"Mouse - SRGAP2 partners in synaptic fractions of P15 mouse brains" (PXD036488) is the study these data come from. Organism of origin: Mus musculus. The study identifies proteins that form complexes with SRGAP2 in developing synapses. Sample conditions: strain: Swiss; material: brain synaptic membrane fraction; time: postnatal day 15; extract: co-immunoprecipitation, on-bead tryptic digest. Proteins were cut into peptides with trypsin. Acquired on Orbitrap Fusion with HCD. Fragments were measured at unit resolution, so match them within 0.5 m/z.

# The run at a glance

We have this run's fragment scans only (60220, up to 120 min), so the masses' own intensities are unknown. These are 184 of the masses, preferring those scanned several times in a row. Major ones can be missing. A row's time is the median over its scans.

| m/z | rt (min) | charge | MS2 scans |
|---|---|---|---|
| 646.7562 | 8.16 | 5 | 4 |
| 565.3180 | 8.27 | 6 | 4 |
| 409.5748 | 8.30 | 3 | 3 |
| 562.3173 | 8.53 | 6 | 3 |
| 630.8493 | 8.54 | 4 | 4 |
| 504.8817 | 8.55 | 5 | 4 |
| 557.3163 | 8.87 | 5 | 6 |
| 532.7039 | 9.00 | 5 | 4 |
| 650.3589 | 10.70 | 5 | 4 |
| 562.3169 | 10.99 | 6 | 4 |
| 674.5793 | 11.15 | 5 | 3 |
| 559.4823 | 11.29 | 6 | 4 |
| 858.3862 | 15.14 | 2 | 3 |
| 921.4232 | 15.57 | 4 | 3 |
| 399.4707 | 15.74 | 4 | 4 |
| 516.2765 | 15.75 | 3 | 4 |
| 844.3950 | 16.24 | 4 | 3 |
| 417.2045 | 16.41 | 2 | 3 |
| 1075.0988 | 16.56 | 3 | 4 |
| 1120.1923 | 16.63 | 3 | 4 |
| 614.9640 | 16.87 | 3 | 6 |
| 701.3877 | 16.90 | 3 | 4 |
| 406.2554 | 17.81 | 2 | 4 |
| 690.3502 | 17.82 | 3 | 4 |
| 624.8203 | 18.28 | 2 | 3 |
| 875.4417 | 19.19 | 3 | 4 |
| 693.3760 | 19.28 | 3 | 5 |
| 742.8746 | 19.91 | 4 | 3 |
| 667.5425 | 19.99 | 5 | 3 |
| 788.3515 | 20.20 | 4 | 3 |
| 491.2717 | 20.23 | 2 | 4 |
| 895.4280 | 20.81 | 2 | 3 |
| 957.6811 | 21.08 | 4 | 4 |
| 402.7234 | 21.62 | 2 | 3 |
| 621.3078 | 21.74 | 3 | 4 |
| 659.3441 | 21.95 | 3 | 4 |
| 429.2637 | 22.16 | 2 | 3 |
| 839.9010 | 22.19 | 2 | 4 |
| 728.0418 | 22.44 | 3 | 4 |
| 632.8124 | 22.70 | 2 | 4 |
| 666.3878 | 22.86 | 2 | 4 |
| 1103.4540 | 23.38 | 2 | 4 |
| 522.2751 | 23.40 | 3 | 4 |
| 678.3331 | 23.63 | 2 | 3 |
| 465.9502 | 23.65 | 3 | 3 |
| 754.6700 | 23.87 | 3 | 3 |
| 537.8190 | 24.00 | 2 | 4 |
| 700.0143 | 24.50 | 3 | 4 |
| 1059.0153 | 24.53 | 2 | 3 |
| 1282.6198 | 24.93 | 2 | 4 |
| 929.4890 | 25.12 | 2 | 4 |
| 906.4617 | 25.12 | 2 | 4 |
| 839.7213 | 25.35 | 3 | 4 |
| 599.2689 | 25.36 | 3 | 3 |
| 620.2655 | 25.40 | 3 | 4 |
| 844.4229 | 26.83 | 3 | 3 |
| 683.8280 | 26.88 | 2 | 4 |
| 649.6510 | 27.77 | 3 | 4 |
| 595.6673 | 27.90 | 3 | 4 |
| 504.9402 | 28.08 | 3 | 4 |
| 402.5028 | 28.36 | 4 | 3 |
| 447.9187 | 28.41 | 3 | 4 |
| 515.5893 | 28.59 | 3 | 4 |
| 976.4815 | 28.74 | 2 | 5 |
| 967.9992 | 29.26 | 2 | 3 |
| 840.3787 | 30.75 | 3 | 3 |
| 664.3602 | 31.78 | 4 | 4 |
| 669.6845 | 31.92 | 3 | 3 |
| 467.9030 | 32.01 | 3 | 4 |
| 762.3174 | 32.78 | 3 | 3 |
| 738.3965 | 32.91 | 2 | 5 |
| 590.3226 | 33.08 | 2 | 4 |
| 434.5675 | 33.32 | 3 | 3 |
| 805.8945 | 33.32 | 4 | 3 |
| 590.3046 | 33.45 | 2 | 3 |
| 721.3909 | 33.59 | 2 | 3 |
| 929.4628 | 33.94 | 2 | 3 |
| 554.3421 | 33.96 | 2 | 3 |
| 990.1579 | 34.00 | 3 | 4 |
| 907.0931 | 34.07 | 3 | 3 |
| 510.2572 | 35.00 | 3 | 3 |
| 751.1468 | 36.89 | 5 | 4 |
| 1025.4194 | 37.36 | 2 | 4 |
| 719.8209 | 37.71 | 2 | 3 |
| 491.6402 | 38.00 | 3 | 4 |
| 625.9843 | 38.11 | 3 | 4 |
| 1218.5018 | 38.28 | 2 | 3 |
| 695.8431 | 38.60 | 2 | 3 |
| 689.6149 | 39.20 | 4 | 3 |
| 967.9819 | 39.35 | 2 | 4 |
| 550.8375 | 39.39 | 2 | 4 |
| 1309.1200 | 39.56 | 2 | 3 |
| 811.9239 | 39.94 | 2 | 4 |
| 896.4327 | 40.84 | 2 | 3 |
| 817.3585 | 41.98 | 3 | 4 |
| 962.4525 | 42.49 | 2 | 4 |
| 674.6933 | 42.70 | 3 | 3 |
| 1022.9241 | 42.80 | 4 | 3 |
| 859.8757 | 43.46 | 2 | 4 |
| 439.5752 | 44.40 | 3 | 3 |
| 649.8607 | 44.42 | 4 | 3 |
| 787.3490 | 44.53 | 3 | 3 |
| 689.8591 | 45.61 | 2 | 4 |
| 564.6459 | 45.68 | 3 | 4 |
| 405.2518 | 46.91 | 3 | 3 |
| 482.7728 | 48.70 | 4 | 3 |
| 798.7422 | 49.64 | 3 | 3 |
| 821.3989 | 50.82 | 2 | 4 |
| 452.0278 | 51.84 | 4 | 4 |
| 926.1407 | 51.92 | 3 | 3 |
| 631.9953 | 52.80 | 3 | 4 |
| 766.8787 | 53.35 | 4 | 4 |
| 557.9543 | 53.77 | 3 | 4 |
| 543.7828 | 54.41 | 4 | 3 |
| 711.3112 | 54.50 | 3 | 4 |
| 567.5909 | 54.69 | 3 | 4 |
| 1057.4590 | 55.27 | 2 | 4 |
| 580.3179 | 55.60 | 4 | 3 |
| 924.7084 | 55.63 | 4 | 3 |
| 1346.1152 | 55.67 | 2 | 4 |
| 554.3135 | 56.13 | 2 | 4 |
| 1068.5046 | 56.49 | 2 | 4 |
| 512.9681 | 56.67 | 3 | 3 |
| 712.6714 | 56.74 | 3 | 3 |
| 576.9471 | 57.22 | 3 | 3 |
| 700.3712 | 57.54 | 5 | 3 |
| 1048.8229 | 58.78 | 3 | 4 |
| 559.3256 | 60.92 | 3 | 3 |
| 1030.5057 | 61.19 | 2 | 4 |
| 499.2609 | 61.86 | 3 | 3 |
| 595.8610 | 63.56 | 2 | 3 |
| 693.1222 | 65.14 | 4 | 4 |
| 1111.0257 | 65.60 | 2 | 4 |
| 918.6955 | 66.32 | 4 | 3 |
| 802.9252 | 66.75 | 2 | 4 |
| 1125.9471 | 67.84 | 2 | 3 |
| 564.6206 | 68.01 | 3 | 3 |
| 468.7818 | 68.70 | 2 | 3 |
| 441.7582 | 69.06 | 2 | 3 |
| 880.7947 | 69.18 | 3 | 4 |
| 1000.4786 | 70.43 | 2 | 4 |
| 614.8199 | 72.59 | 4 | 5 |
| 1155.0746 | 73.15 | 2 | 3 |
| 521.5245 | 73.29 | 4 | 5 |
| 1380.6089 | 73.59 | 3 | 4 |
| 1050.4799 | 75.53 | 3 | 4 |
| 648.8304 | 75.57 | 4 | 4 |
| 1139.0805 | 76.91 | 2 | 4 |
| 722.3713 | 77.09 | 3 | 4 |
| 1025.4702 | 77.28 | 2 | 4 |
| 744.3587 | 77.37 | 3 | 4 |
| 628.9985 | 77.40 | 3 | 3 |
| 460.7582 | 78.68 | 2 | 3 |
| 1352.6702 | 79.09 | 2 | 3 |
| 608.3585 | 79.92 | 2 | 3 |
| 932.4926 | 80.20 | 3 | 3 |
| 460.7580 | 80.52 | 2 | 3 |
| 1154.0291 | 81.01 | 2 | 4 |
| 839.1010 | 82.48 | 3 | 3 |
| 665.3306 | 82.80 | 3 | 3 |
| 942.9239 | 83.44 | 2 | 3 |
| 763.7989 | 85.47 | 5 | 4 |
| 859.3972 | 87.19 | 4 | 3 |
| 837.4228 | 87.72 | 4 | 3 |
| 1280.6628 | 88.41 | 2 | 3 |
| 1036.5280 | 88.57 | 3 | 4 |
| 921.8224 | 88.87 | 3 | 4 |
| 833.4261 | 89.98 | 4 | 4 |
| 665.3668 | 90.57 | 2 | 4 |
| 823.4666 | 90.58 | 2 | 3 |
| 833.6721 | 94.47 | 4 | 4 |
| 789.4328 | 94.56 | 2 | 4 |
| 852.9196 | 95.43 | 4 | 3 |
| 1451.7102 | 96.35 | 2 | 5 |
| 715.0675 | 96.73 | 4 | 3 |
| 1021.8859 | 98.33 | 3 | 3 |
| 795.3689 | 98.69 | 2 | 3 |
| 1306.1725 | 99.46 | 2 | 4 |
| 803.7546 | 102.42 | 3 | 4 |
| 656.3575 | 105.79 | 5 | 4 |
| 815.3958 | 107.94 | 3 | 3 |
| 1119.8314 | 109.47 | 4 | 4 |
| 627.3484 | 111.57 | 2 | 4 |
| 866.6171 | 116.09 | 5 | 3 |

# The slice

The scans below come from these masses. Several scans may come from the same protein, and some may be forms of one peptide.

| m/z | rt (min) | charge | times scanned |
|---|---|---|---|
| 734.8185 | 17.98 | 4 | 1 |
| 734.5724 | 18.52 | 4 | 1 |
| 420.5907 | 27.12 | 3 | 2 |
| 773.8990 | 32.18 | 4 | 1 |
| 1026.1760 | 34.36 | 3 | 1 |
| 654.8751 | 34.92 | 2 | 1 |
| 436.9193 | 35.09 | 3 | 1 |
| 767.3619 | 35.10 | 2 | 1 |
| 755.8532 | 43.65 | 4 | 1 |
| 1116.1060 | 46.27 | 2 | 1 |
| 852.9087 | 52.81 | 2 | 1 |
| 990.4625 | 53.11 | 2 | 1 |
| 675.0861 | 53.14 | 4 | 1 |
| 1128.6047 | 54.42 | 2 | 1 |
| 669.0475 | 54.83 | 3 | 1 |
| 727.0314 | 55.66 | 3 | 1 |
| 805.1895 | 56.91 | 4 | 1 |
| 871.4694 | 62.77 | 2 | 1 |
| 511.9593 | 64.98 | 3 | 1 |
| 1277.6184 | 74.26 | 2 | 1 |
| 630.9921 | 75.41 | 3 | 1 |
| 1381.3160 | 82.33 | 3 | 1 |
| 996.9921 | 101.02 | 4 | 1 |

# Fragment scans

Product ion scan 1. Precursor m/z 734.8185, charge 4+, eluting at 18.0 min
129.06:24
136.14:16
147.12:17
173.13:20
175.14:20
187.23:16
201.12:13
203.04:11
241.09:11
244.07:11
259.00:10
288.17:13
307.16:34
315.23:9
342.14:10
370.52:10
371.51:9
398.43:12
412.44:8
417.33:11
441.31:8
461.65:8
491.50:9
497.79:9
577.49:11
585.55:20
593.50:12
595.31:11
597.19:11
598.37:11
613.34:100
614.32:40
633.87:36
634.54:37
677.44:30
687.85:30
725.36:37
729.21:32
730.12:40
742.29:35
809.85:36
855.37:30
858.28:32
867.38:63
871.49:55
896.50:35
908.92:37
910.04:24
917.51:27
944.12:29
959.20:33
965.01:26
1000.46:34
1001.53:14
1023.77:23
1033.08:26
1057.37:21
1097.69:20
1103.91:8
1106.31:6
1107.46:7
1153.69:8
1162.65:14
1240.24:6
Assignments: y1 (175.14), y2 (288.17), y3 (417.33), y5 (613.34), y5++ (307.16), y6 (742.29), y7 (871.49), y8 (1000.46), b2 (203.04), b11++ (687.85), b13++ (809.85), b14++ (867.38), b17++ (1033.08), b18++ (1097.69), y5-H2O (595.31), b3-NH3 (342.14), b14-H2O++ (858.28), b15-H2O++ (908.92), parent-H2O++++ (730.12), imm Y (136.14), y5 isotope (614.32), y8 isotope (1001.53)
Leading candidate: SDRYHHVNSYDEDDTTEEEPVEIR with an M+1 precursor (80%)

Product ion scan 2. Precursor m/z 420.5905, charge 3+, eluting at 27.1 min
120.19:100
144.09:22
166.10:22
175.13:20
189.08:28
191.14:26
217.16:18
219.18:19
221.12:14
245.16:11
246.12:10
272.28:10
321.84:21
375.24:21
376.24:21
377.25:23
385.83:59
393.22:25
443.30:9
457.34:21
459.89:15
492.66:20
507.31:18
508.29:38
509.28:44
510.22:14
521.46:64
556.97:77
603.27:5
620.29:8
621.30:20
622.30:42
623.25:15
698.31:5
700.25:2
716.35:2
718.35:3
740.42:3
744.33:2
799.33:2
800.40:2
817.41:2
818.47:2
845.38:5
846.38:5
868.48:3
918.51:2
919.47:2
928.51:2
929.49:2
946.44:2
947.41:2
Assignments: y6++ (385.83), y7++ (443.30), y8++ (492.66), y9++ (521.46), y10++ (556.97), b2 (219.18), b4 (375.24), b6 (603.27), b9++ (508.29), y7-NH3 (868.48), a2 (191.14), imm F (120.19)
Leading candidate: FAGVDIRVRVK (99%)

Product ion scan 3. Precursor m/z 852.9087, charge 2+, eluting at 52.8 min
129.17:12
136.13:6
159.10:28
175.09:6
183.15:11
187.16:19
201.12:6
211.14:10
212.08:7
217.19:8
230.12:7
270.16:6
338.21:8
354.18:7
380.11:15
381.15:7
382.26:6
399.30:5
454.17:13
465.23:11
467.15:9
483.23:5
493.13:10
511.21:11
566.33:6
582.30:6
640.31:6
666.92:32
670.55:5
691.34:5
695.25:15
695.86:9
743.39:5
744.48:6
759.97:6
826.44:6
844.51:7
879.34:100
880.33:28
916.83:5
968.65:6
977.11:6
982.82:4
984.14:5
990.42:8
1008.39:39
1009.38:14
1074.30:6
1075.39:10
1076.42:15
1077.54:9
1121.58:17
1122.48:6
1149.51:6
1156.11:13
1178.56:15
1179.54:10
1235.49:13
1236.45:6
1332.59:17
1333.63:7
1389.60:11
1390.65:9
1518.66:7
Assignments: y1 (175.09), y2 (338.21), y3 (467.15), y4 (582.30), y5 (695.25), y7 (879.34), y8 (1008.39), y9 (1121.58), y10 (1178.56), y11 (1235.49), y12 (1332.59), y12++ (666.92), y13 (1389.60), y14 (1518.66), y14++ (759.97), b2 (187.16), b9 (826.44), y8-H2O (990.42), b7-H2O (566.33), a2 (159.10), imm Y (136.13), y7 isotope (880.33), y8 isotope (1009.38), y9 isotope (1122.48), y10 isotope (1179.54), y11 isotope (1236.45), y12 isotope (1333.63), y13 isotope (1390.65)
Leading candidate: SVEGPGGLEPSLDEYR (99%)

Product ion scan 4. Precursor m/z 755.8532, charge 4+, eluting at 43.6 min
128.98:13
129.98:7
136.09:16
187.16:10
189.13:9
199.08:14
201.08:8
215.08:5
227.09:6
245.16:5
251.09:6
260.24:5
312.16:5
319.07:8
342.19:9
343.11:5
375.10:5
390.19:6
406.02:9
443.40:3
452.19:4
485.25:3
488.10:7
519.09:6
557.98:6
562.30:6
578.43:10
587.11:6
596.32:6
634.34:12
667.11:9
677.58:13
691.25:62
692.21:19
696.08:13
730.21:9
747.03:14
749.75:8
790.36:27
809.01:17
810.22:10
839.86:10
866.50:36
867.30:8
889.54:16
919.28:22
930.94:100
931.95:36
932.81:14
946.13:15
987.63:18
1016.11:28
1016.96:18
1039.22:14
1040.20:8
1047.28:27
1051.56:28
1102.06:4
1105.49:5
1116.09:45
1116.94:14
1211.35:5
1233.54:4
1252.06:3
Assignments: y3 (319.07), y4 (390.19), y5 (519.09), y5++ (260.24), y6 (634.34), y7 (691.25), y8 (790.36), y9 (919.28), y11 (1047.28), b13++ (696.08), b15++ (809.01), b16++ (866.50), b17++ (930.94), b18++ (987.63), b19++ (1016.11), b20++ (1051.56), b21++ (1116.09), y1-H2O (128.98), y2-NH3 (245.16), y7 isotope (692.21)
Leading candidate: SSASELRRDSLTSPEDELGAEVGDEAGDK (90%)

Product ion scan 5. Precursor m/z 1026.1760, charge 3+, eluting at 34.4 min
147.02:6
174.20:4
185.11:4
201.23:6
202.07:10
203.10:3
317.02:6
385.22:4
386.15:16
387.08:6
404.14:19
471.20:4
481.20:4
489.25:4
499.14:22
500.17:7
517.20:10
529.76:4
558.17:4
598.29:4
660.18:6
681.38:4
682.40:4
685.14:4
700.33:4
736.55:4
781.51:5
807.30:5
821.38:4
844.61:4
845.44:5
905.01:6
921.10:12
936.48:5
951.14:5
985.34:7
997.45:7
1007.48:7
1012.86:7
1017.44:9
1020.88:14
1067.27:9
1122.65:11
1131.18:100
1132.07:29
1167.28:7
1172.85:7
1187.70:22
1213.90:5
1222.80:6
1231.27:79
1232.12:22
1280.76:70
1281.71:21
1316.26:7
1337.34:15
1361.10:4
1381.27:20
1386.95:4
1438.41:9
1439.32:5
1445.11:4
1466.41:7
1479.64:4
Assignments: y1 (147.02), y21++ (1131.18), y22++ (1187.70), y23++ (1231.27), y24++ (1280.76), y25++ (1337.34), y26+++ (921.10), y27++ (1438.41), b2 (202.07), b3 (317.02), b4 (404.14), b5 (517.20), b26++ (1386.95), b2-NH3 (185.11), b4-H2O (386.15), b5-H2O (499.14), b6-H2O (598.29), a2 (174.20), a5 (489.25)
Leading candidate: NSDSIVSLPQSDRSSSSSQESLNRPLSAK (90%)

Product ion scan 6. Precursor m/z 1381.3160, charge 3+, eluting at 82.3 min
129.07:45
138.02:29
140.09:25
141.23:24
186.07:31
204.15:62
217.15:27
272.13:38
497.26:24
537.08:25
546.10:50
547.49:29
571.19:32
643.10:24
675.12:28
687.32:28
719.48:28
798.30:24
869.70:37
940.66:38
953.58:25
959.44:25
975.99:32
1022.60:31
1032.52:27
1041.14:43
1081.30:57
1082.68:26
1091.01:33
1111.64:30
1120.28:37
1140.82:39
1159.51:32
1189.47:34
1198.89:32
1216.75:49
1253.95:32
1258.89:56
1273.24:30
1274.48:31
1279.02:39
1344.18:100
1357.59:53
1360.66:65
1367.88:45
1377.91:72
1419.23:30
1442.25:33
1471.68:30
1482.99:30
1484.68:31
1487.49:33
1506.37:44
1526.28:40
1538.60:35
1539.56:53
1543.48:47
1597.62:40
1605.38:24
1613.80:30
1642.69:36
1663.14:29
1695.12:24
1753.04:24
Assignments: nothing assigned
Leading candidate: no reliable match

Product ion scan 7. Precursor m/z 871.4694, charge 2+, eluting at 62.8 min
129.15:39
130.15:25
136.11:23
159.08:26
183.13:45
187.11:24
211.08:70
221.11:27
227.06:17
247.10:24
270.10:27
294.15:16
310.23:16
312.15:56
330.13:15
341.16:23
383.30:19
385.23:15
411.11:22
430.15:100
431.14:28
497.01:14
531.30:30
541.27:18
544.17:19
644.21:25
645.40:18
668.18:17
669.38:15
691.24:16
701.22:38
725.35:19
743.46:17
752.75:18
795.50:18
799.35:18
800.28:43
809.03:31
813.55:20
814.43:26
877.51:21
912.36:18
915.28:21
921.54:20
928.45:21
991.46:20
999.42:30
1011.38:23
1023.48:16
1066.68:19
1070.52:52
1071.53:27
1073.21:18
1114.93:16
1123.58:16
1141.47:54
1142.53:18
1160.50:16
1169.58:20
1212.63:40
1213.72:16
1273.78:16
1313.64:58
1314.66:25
Assignments: y4 (430.15), y5 (531.30), y6 (644.21), y7 (701.22), y8 (800.28), y9 (928.45), y10 (999.42), y11 (1070.52), y12 (1141.47), y13 (1212.63), y14 (1313.64), b3 (330.13), b8 (743.46), b9 (814.43), y1-H2O (129.15), y12-H2O (1123.58), b3-H2O (312.15), b4-H2O (411.11), b8-H2O (725.35), b11-H2O (1023.48), y4 isotope (431.14), y11 isotope (1071.53), y12 isotope (1142.53), y13 isotope (1213.72), y14 isotope (1314.66)
Leading candidate: ELSVTAAAAQVGLTPGEK (99%)

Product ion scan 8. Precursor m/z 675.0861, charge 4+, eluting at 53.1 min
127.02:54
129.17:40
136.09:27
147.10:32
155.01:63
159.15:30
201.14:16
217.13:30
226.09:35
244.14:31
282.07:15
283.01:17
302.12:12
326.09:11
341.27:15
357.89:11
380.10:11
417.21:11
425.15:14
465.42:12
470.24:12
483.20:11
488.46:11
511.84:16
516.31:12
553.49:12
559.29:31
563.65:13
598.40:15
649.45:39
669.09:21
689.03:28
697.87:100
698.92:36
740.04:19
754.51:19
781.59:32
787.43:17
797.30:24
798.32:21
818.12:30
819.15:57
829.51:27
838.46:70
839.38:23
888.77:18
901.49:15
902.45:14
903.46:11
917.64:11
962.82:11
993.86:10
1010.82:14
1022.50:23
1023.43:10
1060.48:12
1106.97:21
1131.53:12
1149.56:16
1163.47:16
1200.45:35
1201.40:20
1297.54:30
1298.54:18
Assignments: y1 (147.10), y3 (341.27), y10 (1200.45), y11 (1297.54), y11++ (649.45), y12++ (697.87), y15++ (838.46), y15+++ (559.29), b2 (155.01), b3 (226.09), b4 (283.01), b6 (425.15), b11 (1022.50), b11++ (511.84), y15-H2O++ (829.51), a2 (127.02), a5 (326.09), imm Y (136.09), b11 isotope (1023.43), y10 isotope (1201.40), y11 isotope (1298.54)
Leading candidate: GPAGAAAFLHEPPSPPPSFDHYLGHK (99%)

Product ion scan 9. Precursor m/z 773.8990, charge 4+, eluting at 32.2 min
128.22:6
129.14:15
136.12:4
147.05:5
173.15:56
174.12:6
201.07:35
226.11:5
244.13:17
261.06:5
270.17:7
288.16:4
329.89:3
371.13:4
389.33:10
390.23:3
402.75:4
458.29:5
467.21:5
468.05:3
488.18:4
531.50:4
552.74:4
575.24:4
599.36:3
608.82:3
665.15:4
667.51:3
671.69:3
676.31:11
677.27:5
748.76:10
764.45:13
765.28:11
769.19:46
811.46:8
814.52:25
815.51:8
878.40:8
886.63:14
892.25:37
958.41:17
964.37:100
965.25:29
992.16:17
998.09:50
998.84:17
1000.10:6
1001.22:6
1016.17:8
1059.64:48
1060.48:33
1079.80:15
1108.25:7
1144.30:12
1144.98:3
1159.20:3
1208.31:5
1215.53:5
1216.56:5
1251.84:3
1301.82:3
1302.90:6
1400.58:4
Assignments: y1 (147.05), y8 (878.40), y9++ (488.18), b19++ (1108.25), y1-H2O (129.14), y9-NH3 (958.41), b9 or b18++ (1059.64)
Leading candidate: DFTSEPRLIVIRSFDVNKPGCEVDDLK (80%)

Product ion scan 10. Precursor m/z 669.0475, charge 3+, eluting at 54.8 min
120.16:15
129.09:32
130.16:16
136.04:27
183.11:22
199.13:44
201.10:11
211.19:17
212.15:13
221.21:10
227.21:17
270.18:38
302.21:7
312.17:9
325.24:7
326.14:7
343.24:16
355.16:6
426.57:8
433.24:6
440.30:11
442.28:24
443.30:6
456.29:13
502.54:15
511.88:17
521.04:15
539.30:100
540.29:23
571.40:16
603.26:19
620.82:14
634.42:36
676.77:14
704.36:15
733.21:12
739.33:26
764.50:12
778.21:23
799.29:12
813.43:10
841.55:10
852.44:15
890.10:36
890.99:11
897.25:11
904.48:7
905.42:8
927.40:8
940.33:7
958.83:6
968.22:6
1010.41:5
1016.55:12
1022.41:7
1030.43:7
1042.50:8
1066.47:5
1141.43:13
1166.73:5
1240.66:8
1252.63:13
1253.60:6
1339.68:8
Assignments: y4 (442.28), y5 (539.30), y5++ (270.18), y7 (739.33), y9 (927.40), y10 (1042.50), y12 (1252.63), y13 (1339.68), y16++ (841.55), y17++ (890.10), b2 (227.21), a2 (199.13), y4 isotope (443.30), y5 isotope (540.29), y12 isotope (1253.60)
Leading candidate: LLPLTKSPLDSTAEPPAVR (99%)

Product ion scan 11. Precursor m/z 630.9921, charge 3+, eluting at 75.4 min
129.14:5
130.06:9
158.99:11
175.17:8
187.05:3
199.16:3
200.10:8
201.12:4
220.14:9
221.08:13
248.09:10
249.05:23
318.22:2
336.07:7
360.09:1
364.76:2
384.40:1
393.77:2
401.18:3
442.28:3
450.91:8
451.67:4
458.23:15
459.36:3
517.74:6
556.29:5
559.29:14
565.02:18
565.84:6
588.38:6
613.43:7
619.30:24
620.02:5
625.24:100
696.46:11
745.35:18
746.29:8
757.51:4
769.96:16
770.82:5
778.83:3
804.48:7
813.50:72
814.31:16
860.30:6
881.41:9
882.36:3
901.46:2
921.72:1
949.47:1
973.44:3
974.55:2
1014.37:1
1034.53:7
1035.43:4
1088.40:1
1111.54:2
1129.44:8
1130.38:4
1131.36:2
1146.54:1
Assignments: y1 (175.17), y3 (401.18), y4 (458.23), y5 (559.29), y6 (745.35), y7 (860.30), y8 (973.44), y11++ (696.46), y12++ (769.96), y13++ (813.50), y14+++ (588.38), b9 (1146.54), y13-H2O++ (804.48), b2-H2O (248.09), b2-NH3 (249.05), b3-NH3 (336.07), b9-NH3 (1129.44), a5 (619.30), parent-H2O+++ (625.24), imm W (158.99), y4 isotope (459.36), y6 isotope (746.29), y8 isotope (974.55), b9-NH3 isotope (1130.38)
Leading candidate: QHSFFRDLDWTGLLR (99%)

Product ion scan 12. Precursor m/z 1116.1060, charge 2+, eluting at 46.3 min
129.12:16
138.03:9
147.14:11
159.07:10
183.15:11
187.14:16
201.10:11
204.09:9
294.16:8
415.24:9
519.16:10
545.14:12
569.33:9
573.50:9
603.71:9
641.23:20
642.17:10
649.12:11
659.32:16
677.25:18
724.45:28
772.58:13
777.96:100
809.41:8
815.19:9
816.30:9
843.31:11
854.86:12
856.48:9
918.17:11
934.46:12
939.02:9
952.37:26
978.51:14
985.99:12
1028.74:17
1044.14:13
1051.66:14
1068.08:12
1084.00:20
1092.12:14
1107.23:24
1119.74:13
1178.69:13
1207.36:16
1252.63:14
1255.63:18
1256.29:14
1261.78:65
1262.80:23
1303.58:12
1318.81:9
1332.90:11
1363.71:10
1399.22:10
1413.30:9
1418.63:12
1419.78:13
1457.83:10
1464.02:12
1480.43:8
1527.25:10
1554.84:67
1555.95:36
Assignments: y1 (147.14), y7 (724.45), y10 (1051.66), y12 (1261.78), y14 (1457.83), y15 (1554.84), y15++ (777.96), b6 (519.16), b8 (677.25), y1-H2O (129.12), b8-H2O (659.32), a10 (843.31), b11-H2O or y9 (952.37), parent-H2O++ (1107.23), y12 isotope (1262.80), y15 isotope (1555.95)
Leading candidate: SSSGEAGTPPVPIVVEPARPGVK (90%)

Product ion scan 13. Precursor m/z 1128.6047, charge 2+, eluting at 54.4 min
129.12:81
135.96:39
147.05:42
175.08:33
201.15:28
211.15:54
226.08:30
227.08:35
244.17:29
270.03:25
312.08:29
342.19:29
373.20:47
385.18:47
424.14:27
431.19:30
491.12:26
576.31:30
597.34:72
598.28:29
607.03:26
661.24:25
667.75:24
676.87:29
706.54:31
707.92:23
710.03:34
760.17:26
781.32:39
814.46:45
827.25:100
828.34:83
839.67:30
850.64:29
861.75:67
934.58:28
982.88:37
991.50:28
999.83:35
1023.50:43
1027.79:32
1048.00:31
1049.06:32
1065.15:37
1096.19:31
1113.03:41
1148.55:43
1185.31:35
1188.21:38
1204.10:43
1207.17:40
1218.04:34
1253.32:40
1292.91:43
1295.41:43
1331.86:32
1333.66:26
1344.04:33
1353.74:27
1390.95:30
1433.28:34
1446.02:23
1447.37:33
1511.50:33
Assignments: y1 (147.05), y5 (597.34), b2 (270.03), b3 (385.18), b7 (781.32), b18++ (991.50), a1 (129.12), y5 isotope (598.28)
Leading candidate: RLDPDAIPSPQLNELPPQQK (90%)

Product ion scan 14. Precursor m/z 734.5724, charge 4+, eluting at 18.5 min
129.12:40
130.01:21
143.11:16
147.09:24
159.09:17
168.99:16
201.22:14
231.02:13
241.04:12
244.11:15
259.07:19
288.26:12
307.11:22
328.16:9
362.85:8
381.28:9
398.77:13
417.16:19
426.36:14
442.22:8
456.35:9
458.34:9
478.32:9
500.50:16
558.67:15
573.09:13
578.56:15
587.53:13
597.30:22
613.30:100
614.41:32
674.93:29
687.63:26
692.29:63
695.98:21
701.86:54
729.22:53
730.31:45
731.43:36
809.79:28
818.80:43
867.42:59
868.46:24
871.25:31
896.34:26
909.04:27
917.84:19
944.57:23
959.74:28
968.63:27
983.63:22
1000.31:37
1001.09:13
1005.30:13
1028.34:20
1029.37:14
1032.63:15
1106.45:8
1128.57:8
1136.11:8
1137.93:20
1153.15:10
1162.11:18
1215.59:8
Assignments: y2 (288.26), y3 (417.16), y5 (613.30), y5++ (307.11), y7 (871.25), y8 (1000.31), b6++ (398.77), b11++ (687.63), b13++ (809.79), b14++ (867.42), b15++ (917.84), b16++ (968.63), b17++ (1032.63), b19++ (1162.11), y6-H2O++ (362.85), y5 isotope (614.41)
Leading candidate: SDRYHHVNSYDEDDTTEEEPVEIR (90%)

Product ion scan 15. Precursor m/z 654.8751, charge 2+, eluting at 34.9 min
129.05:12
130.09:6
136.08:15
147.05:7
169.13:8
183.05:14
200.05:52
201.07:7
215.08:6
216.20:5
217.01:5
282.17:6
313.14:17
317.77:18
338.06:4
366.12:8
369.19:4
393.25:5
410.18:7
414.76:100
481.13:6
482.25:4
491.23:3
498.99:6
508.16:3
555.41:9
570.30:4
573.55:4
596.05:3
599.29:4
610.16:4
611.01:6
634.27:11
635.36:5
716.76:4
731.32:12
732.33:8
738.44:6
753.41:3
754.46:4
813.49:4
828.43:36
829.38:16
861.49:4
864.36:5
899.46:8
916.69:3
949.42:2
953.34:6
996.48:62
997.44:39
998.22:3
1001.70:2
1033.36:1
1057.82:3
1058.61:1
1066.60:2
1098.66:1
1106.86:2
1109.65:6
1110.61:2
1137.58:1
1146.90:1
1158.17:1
Assignments: y3 (369.19), y6 (634.27), y6++ (317.77), y7 (731.32), y7++ (366.12), y8 (828.43), y8++ (414.76), y9 (899.46), y10 (996.48), y11 (1109.65), y11++ (555.41), b2 (200.05), b3 (313.14), b4 (410.18), b5 (481.13), b2-NH3 (183.05), b4-NH3 (393.25), b8-H2O (754.46), y6 isotope (635.36), y8 isotope (829.38), y10 isotope (997.44), y11 isotope (1110.61)
Leading candidate: AQLPAPPPPAPPR (99%)

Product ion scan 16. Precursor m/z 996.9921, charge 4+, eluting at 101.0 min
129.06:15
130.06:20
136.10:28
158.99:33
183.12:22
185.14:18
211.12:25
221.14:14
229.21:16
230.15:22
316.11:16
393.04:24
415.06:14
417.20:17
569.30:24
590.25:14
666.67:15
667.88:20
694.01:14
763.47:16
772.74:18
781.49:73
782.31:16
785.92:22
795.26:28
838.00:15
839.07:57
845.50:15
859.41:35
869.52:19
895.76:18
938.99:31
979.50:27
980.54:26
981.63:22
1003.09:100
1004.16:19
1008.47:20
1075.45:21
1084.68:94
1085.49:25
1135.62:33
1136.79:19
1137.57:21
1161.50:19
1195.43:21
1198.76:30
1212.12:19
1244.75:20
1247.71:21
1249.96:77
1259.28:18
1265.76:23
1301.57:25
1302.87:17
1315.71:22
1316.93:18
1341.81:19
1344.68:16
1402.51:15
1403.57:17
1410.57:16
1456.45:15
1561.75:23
Assignments: y8 (979.50), y10 (1135.62), y14 (1561.75), y14++ (781.49), y15++ (839.07), y17++ (938.99), y19++ (1003.09), y20++ (1084.68), y22++ (1198.76), b2++ (129.06), b5 (569.30), b11 (1301.57), b12 (1402.51), b14++ (859.41), b21++ (1212.12), y6 or b13++ (795.26), imm Y (136.10), imm W (158.99), y10 isotope (1136.79)
Leading candidate: VRDVVWDDQGMTWEVYGASLDPESLGVAIQNHLQR with an M+1 precursor (99%)

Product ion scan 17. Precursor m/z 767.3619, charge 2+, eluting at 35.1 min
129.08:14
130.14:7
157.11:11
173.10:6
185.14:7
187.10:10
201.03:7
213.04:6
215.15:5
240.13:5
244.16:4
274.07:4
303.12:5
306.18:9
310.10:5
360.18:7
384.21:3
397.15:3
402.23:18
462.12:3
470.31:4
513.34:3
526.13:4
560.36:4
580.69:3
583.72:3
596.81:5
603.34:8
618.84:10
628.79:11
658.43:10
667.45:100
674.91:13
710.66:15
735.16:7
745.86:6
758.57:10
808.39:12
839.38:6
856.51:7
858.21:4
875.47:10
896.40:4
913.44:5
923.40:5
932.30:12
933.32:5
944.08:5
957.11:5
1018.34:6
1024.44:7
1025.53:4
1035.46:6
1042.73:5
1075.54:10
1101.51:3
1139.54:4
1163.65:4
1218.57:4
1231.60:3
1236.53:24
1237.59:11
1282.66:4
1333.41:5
Assignments: y2 (303.12), y3 (402.23), y7 (808.39), y8 (923.40), y9 (1024.44), y10 (1139.54), y11 (1236.53), y11++ (618.84), y12++ (667.45), y13++ (710.66), b2 (201.03), b12 (1231.60), y1-H2O (129.08), y3-H2O (384.21), y11-H2O (1218.57), y12-H2O++ (658.43), a2 (173.10), parent-H2O++ (758.57), y9 isotope (1025.53), y11 isotope (1237.59)
Leading candidate: (ac)-ASPPDTDGFSDVRK (99%)

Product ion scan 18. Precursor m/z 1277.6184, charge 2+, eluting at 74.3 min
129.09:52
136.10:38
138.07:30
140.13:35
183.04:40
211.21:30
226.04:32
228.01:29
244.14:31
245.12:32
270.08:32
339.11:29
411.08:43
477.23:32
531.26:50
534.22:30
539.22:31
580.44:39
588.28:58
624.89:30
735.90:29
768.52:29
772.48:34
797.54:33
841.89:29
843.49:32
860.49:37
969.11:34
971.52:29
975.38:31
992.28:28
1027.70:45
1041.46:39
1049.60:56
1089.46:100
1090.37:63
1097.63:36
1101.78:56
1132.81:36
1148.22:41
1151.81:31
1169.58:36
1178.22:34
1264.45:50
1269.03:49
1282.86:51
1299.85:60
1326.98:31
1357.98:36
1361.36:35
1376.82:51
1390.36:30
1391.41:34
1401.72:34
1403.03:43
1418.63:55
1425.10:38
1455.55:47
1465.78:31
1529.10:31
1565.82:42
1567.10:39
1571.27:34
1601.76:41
Assignments: y5 (531.26), y6 (588.28), y8 (772.48), y10 (992.28), y11 (1089.46), y15 (1418.63), y16 (1565.82), b5 (534.22), b8 (860.49), b14 (1465.78), b9-H2O (971.52), imm Y (136.10), y11 isotope (1090.37)
Leading candidate: SPGEYVNIEFGSGQPGYLAGPATSR (90%)

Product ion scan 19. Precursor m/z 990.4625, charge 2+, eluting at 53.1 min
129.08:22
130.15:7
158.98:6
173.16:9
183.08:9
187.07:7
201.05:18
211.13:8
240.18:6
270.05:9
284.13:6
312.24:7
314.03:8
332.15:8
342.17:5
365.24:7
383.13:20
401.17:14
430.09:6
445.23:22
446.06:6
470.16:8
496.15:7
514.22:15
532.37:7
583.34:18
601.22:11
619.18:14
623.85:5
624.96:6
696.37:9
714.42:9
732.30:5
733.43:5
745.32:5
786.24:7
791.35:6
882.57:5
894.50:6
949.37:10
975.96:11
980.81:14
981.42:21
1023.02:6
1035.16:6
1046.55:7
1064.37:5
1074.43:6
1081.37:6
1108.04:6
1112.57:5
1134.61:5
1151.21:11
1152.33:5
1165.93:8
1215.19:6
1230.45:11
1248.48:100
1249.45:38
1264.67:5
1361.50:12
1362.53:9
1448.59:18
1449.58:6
Assignments: y5 (445.23), y9 (791.35), y11 (949.37), y12 (1064.37), y14 (1248.48), y15 (1361.50), b2 (201.05), b3 (332.15), b7 (732.30), y1-H2O (129.08), y2-NH3 (187.07), y14-H2O (1230.45), b2-H2O (183.08), b3-H2O (314.03), b4-H2O (401.17), b7-H2O (714.42), a2 (173.16), b5-H2O or y6-H2O (514.22), b6-H2O or y7-H2O (601.22), y7 or b6 (619.18), y16 or b15 (1448.59), parent-H2O++ (981.42), y5 isotope (446.06), y14 isotope (1249.45), y15 isotope (1362.53)
Leading candidate: TVMSLSLPSDGTGDSSPGSGK (99%)

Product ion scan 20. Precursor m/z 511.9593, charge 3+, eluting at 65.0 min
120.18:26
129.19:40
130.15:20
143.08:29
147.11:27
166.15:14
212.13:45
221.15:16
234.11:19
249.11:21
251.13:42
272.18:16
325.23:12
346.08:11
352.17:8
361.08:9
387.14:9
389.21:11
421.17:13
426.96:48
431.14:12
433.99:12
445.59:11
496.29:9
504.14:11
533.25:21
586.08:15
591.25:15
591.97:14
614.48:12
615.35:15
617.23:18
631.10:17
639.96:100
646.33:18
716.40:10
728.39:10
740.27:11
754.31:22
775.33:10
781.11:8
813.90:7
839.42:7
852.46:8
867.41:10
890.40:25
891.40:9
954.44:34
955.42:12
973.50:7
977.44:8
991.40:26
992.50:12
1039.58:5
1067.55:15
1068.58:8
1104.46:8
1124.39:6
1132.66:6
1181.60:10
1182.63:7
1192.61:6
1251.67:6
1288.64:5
Assignments: y1 (147.11), y3 (389.21), y4 (504.14), y5 (617.23), y6 (754.31), y7 (867.41), y8 (954.44), y9 (1067.55), y10 (1181.60), y10++ (591.25), y11++ (639.96), y11+++ (426.96), b2 (143.08), b5++ (234.11), b7-H2O++ or a4 (325.23), y8 isotope (955.42), y9 isotope (1068.58), y10 isotope (1182.63)
Leading candidate: AALPNLSLHLDLEK (99%)

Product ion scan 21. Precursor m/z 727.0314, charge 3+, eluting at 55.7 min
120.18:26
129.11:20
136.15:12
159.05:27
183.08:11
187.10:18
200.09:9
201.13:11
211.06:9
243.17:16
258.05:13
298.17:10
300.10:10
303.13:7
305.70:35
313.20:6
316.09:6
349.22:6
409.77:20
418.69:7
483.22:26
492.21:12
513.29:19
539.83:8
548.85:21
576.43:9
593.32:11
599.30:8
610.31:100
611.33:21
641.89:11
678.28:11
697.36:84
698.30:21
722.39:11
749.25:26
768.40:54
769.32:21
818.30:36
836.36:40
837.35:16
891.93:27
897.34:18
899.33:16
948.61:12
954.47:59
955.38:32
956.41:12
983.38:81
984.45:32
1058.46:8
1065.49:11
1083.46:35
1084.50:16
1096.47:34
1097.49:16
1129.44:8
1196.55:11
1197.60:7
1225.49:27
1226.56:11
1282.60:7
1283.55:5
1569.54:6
Assignments: y3 (303.13), y5 (513.29), y6 (610.31), y6++ (305.70), y7 (697.36), y7++ (349.22), y8 (768.40), y9 (897.34), y10 (954.47), y11 (1083.46), y12 (1196.55), y12++ (599.30), b6 (678.28), b7 (749.25), b8 (836.36), b8++ (418.69), b9 (983.38), b9++ (492.21), b10 (1096.47), b10++ (548.85), b11 (1225.49), b12 (1282.60), b12++ (641.89), b15 (1569.54), y6-NH3 (593.32), y11-H2O (1065.49), b8-H2O (818.30), b10-H2O++ (539.83), a1 (129.11), y6 isotope (611.33), y7 isotope (698.30), y8 isotope (769.32), b8 isotope (837.35), y10 isotope (955.38), b9 isotope (984.45), y11 isotope (1084.50), b10 isotope (1097.49), y12 isotope (1197.60), b11 isotope (1226.56), b12 isotope (1283.55)
Leading candidate: RFSASEASFLEGEASPPLGAR (99%)

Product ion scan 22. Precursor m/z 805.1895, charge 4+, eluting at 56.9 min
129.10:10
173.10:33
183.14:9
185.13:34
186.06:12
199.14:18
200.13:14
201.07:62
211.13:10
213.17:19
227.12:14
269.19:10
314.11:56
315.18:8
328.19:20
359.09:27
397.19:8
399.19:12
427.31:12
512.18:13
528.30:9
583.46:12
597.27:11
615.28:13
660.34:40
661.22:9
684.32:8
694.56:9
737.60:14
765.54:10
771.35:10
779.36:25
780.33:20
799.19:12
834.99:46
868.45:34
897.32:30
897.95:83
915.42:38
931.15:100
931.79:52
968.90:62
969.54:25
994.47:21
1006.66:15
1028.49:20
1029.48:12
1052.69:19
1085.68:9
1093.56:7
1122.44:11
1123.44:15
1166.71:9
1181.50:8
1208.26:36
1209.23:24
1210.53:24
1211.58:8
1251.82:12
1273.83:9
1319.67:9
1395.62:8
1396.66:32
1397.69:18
Assignments: y3 (359.09), y6 (684.32), y7 (771.35), y9 (915.42), y10 (1028.49), y11++ (583.46), y13 (1319.67), y13++ (660.34), y15++ (765.54), y20++ (1052.69), y23++ (1208.26), y24++ (1251.82), y24+++ (834.99), y27++ (1396.66), y27+++ (931.15), y28+++ (968.90), y29+++ (1006.66), b2 (201.07), b3 (314.11), b4 (427.31), b5 (528.30), b6 (615.28), b2-H2O (183.14), b6-H2O (597.27), a2 (173.10), y25+++ or y17-H2O++ (868.45), y10 isotope (1029.48)
Leading candidate: SLILTSTSPTLPRPHSPLPGHLGSSPLDSPR (99%)

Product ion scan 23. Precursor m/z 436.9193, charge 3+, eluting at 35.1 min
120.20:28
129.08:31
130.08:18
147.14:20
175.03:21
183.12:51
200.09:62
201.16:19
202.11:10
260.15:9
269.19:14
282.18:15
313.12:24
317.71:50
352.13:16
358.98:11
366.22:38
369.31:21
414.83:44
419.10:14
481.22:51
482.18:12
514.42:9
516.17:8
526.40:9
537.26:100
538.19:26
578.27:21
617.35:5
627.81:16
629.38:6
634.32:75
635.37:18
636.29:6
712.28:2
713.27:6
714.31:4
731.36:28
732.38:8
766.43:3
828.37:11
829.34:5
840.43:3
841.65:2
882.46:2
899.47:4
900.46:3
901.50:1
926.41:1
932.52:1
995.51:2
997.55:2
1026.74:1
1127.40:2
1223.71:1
The same neutral mass as scan 15, in a different charge state and at about the same time. Shared peaks include that scan's y3, y6, y6++, y7, y7++, y8, y8++ and y9.
Assignments: y1 (175.03), y3 (369.31), y5 (537.26), y5++ (269.19), y6 (634.32), y6++ (317.71), y7 (731.36), y7++ (366.22), y8 (828.37), y8++ (414.83), y9 (899.47), b2 (200.09), b3 (313.12), b5 (481.22), b6 (578.27), y3-NH3 (352.13), y6-NH3 (617.35), y9-NH3 (882.46), b2-NH3 (183.12), b5 isotope (482.18), y5 isotope (538.19), y6 isotope (635.37), y7 isotope (732.38), y8 isotope (829.34), y9 isotope (900.46)
Leading candidate: AQLPAPPPPAPPR (99%)

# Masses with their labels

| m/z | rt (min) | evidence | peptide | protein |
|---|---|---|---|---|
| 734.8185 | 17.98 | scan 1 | SDRYHHVNSYDEDDTTEEEPVEIR with an M+1 precursor (uncertain) | Mast1, if the peptide is right |
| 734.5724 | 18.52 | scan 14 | SDRYHHVNSYDEDDTTEEEPVEIR | Mast1 |
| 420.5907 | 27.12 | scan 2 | FAGVDIRVRVK | Rps16 |
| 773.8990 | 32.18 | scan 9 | DFTSEPRLIVIRSFDVNKPGCEVDDLK (uncertain) | Eif2s3x (or a close relative), if the peptide is right |
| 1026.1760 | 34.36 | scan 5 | NSDSIVSLPQSDRSSSSSQESLNRPLSAK | Clasp1 |
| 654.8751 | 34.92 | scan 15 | AQLPAPPPPAPPR | Fam171a2 |
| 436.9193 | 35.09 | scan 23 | AQLPAPPPPAPPR | Fam171a2 |
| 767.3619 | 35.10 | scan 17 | (ac)-ASPPDTDGFSDVRK | Irs1 |
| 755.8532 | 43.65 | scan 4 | SSASELRRDSLTSPEDELGAEVGDEAGDK | Fam171a2 |
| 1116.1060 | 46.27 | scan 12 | SSSGEAGTPPVPIVVEPARPGVK | Mast1 |
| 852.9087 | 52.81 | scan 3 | SVEGPGGLEPSLDEYR | Fam171a2 |
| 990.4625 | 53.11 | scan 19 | TVMSLSLPSDGTGDSSPGSGK | Gprin3 |
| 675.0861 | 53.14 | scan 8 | GPAGAAAFLHEPPSPPPSFDHYLGHK | Fam171a2 |
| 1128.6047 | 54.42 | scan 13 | RLDPDAIPSPQLNELPPQQK | Sec24c |
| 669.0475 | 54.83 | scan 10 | LLPLTKSPLDSTAEPPAVR | Sec24c |
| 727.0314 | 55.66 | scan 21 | RFSASEASFLEGEASPPLGAR | Mast1 |
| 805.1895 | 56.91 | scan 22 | SLILTSTSPTLPRPHSPLPGHLGSSPLDSPR | Mast1 |
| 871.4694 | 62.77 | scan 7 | ELSVTAAAAQVGLTPGEK | Gprin3 |
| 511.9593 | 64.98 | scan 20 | AALPNLSLHLDLEK | Syt4 |
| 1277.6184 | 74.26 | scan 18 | SPGEYVNIEFGSGQPGYLAGPATSR | Irs1 |
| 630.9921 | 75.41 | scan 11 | QHSFFRDLDWTGLLR | Mast1 |
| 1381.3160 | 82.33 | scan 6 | unlabelled | - |
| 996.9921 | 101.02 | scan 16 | VRDVVWDDQGMTWEVYGASLDPESLGVAIQNHLQR with an M+1 precursor | Gprin3 |

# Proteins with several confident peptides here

- Scans 3, 4, 8, 15 and 23: 4 peptides of Protein FAM171A2 (Fam171a2, A2A699). These scans cover residues 445-460, 462-487, 707-719 and 776-804 of its 822 residues.
- Scans 7, 16 and 19: 3 peptides of G protein-regulated inducer of neurite outgrowth 3 (Gprin3, Q8BWS5). These scans cover residues 590-610, 633-650 and 668-702 of its 763 residues.
- Scans 10 and 13: 2 peptides of MKIAA0079 protein (Sec24c, Q80U83). These scans cover residues 231-250 and 885-903 of its 1028 residues.
- Scans 11, 12, 14, 21 and 22: 5 peptides of Microtubule-associated serine/threonine-protein kinase 1 (Mast1, Q9R1L5). These scans cover residues 36-66, 645-659, 681-704, 777-797 and 1425-1447 of its 1570 residues. Scan 1 may belong here too.
- Scans 17 and 18: 2 peptides of Insulin receptor substrate 1 (Irs1, P35569). These scans cover residues 2-15 and 887-911 of its 1233 residues.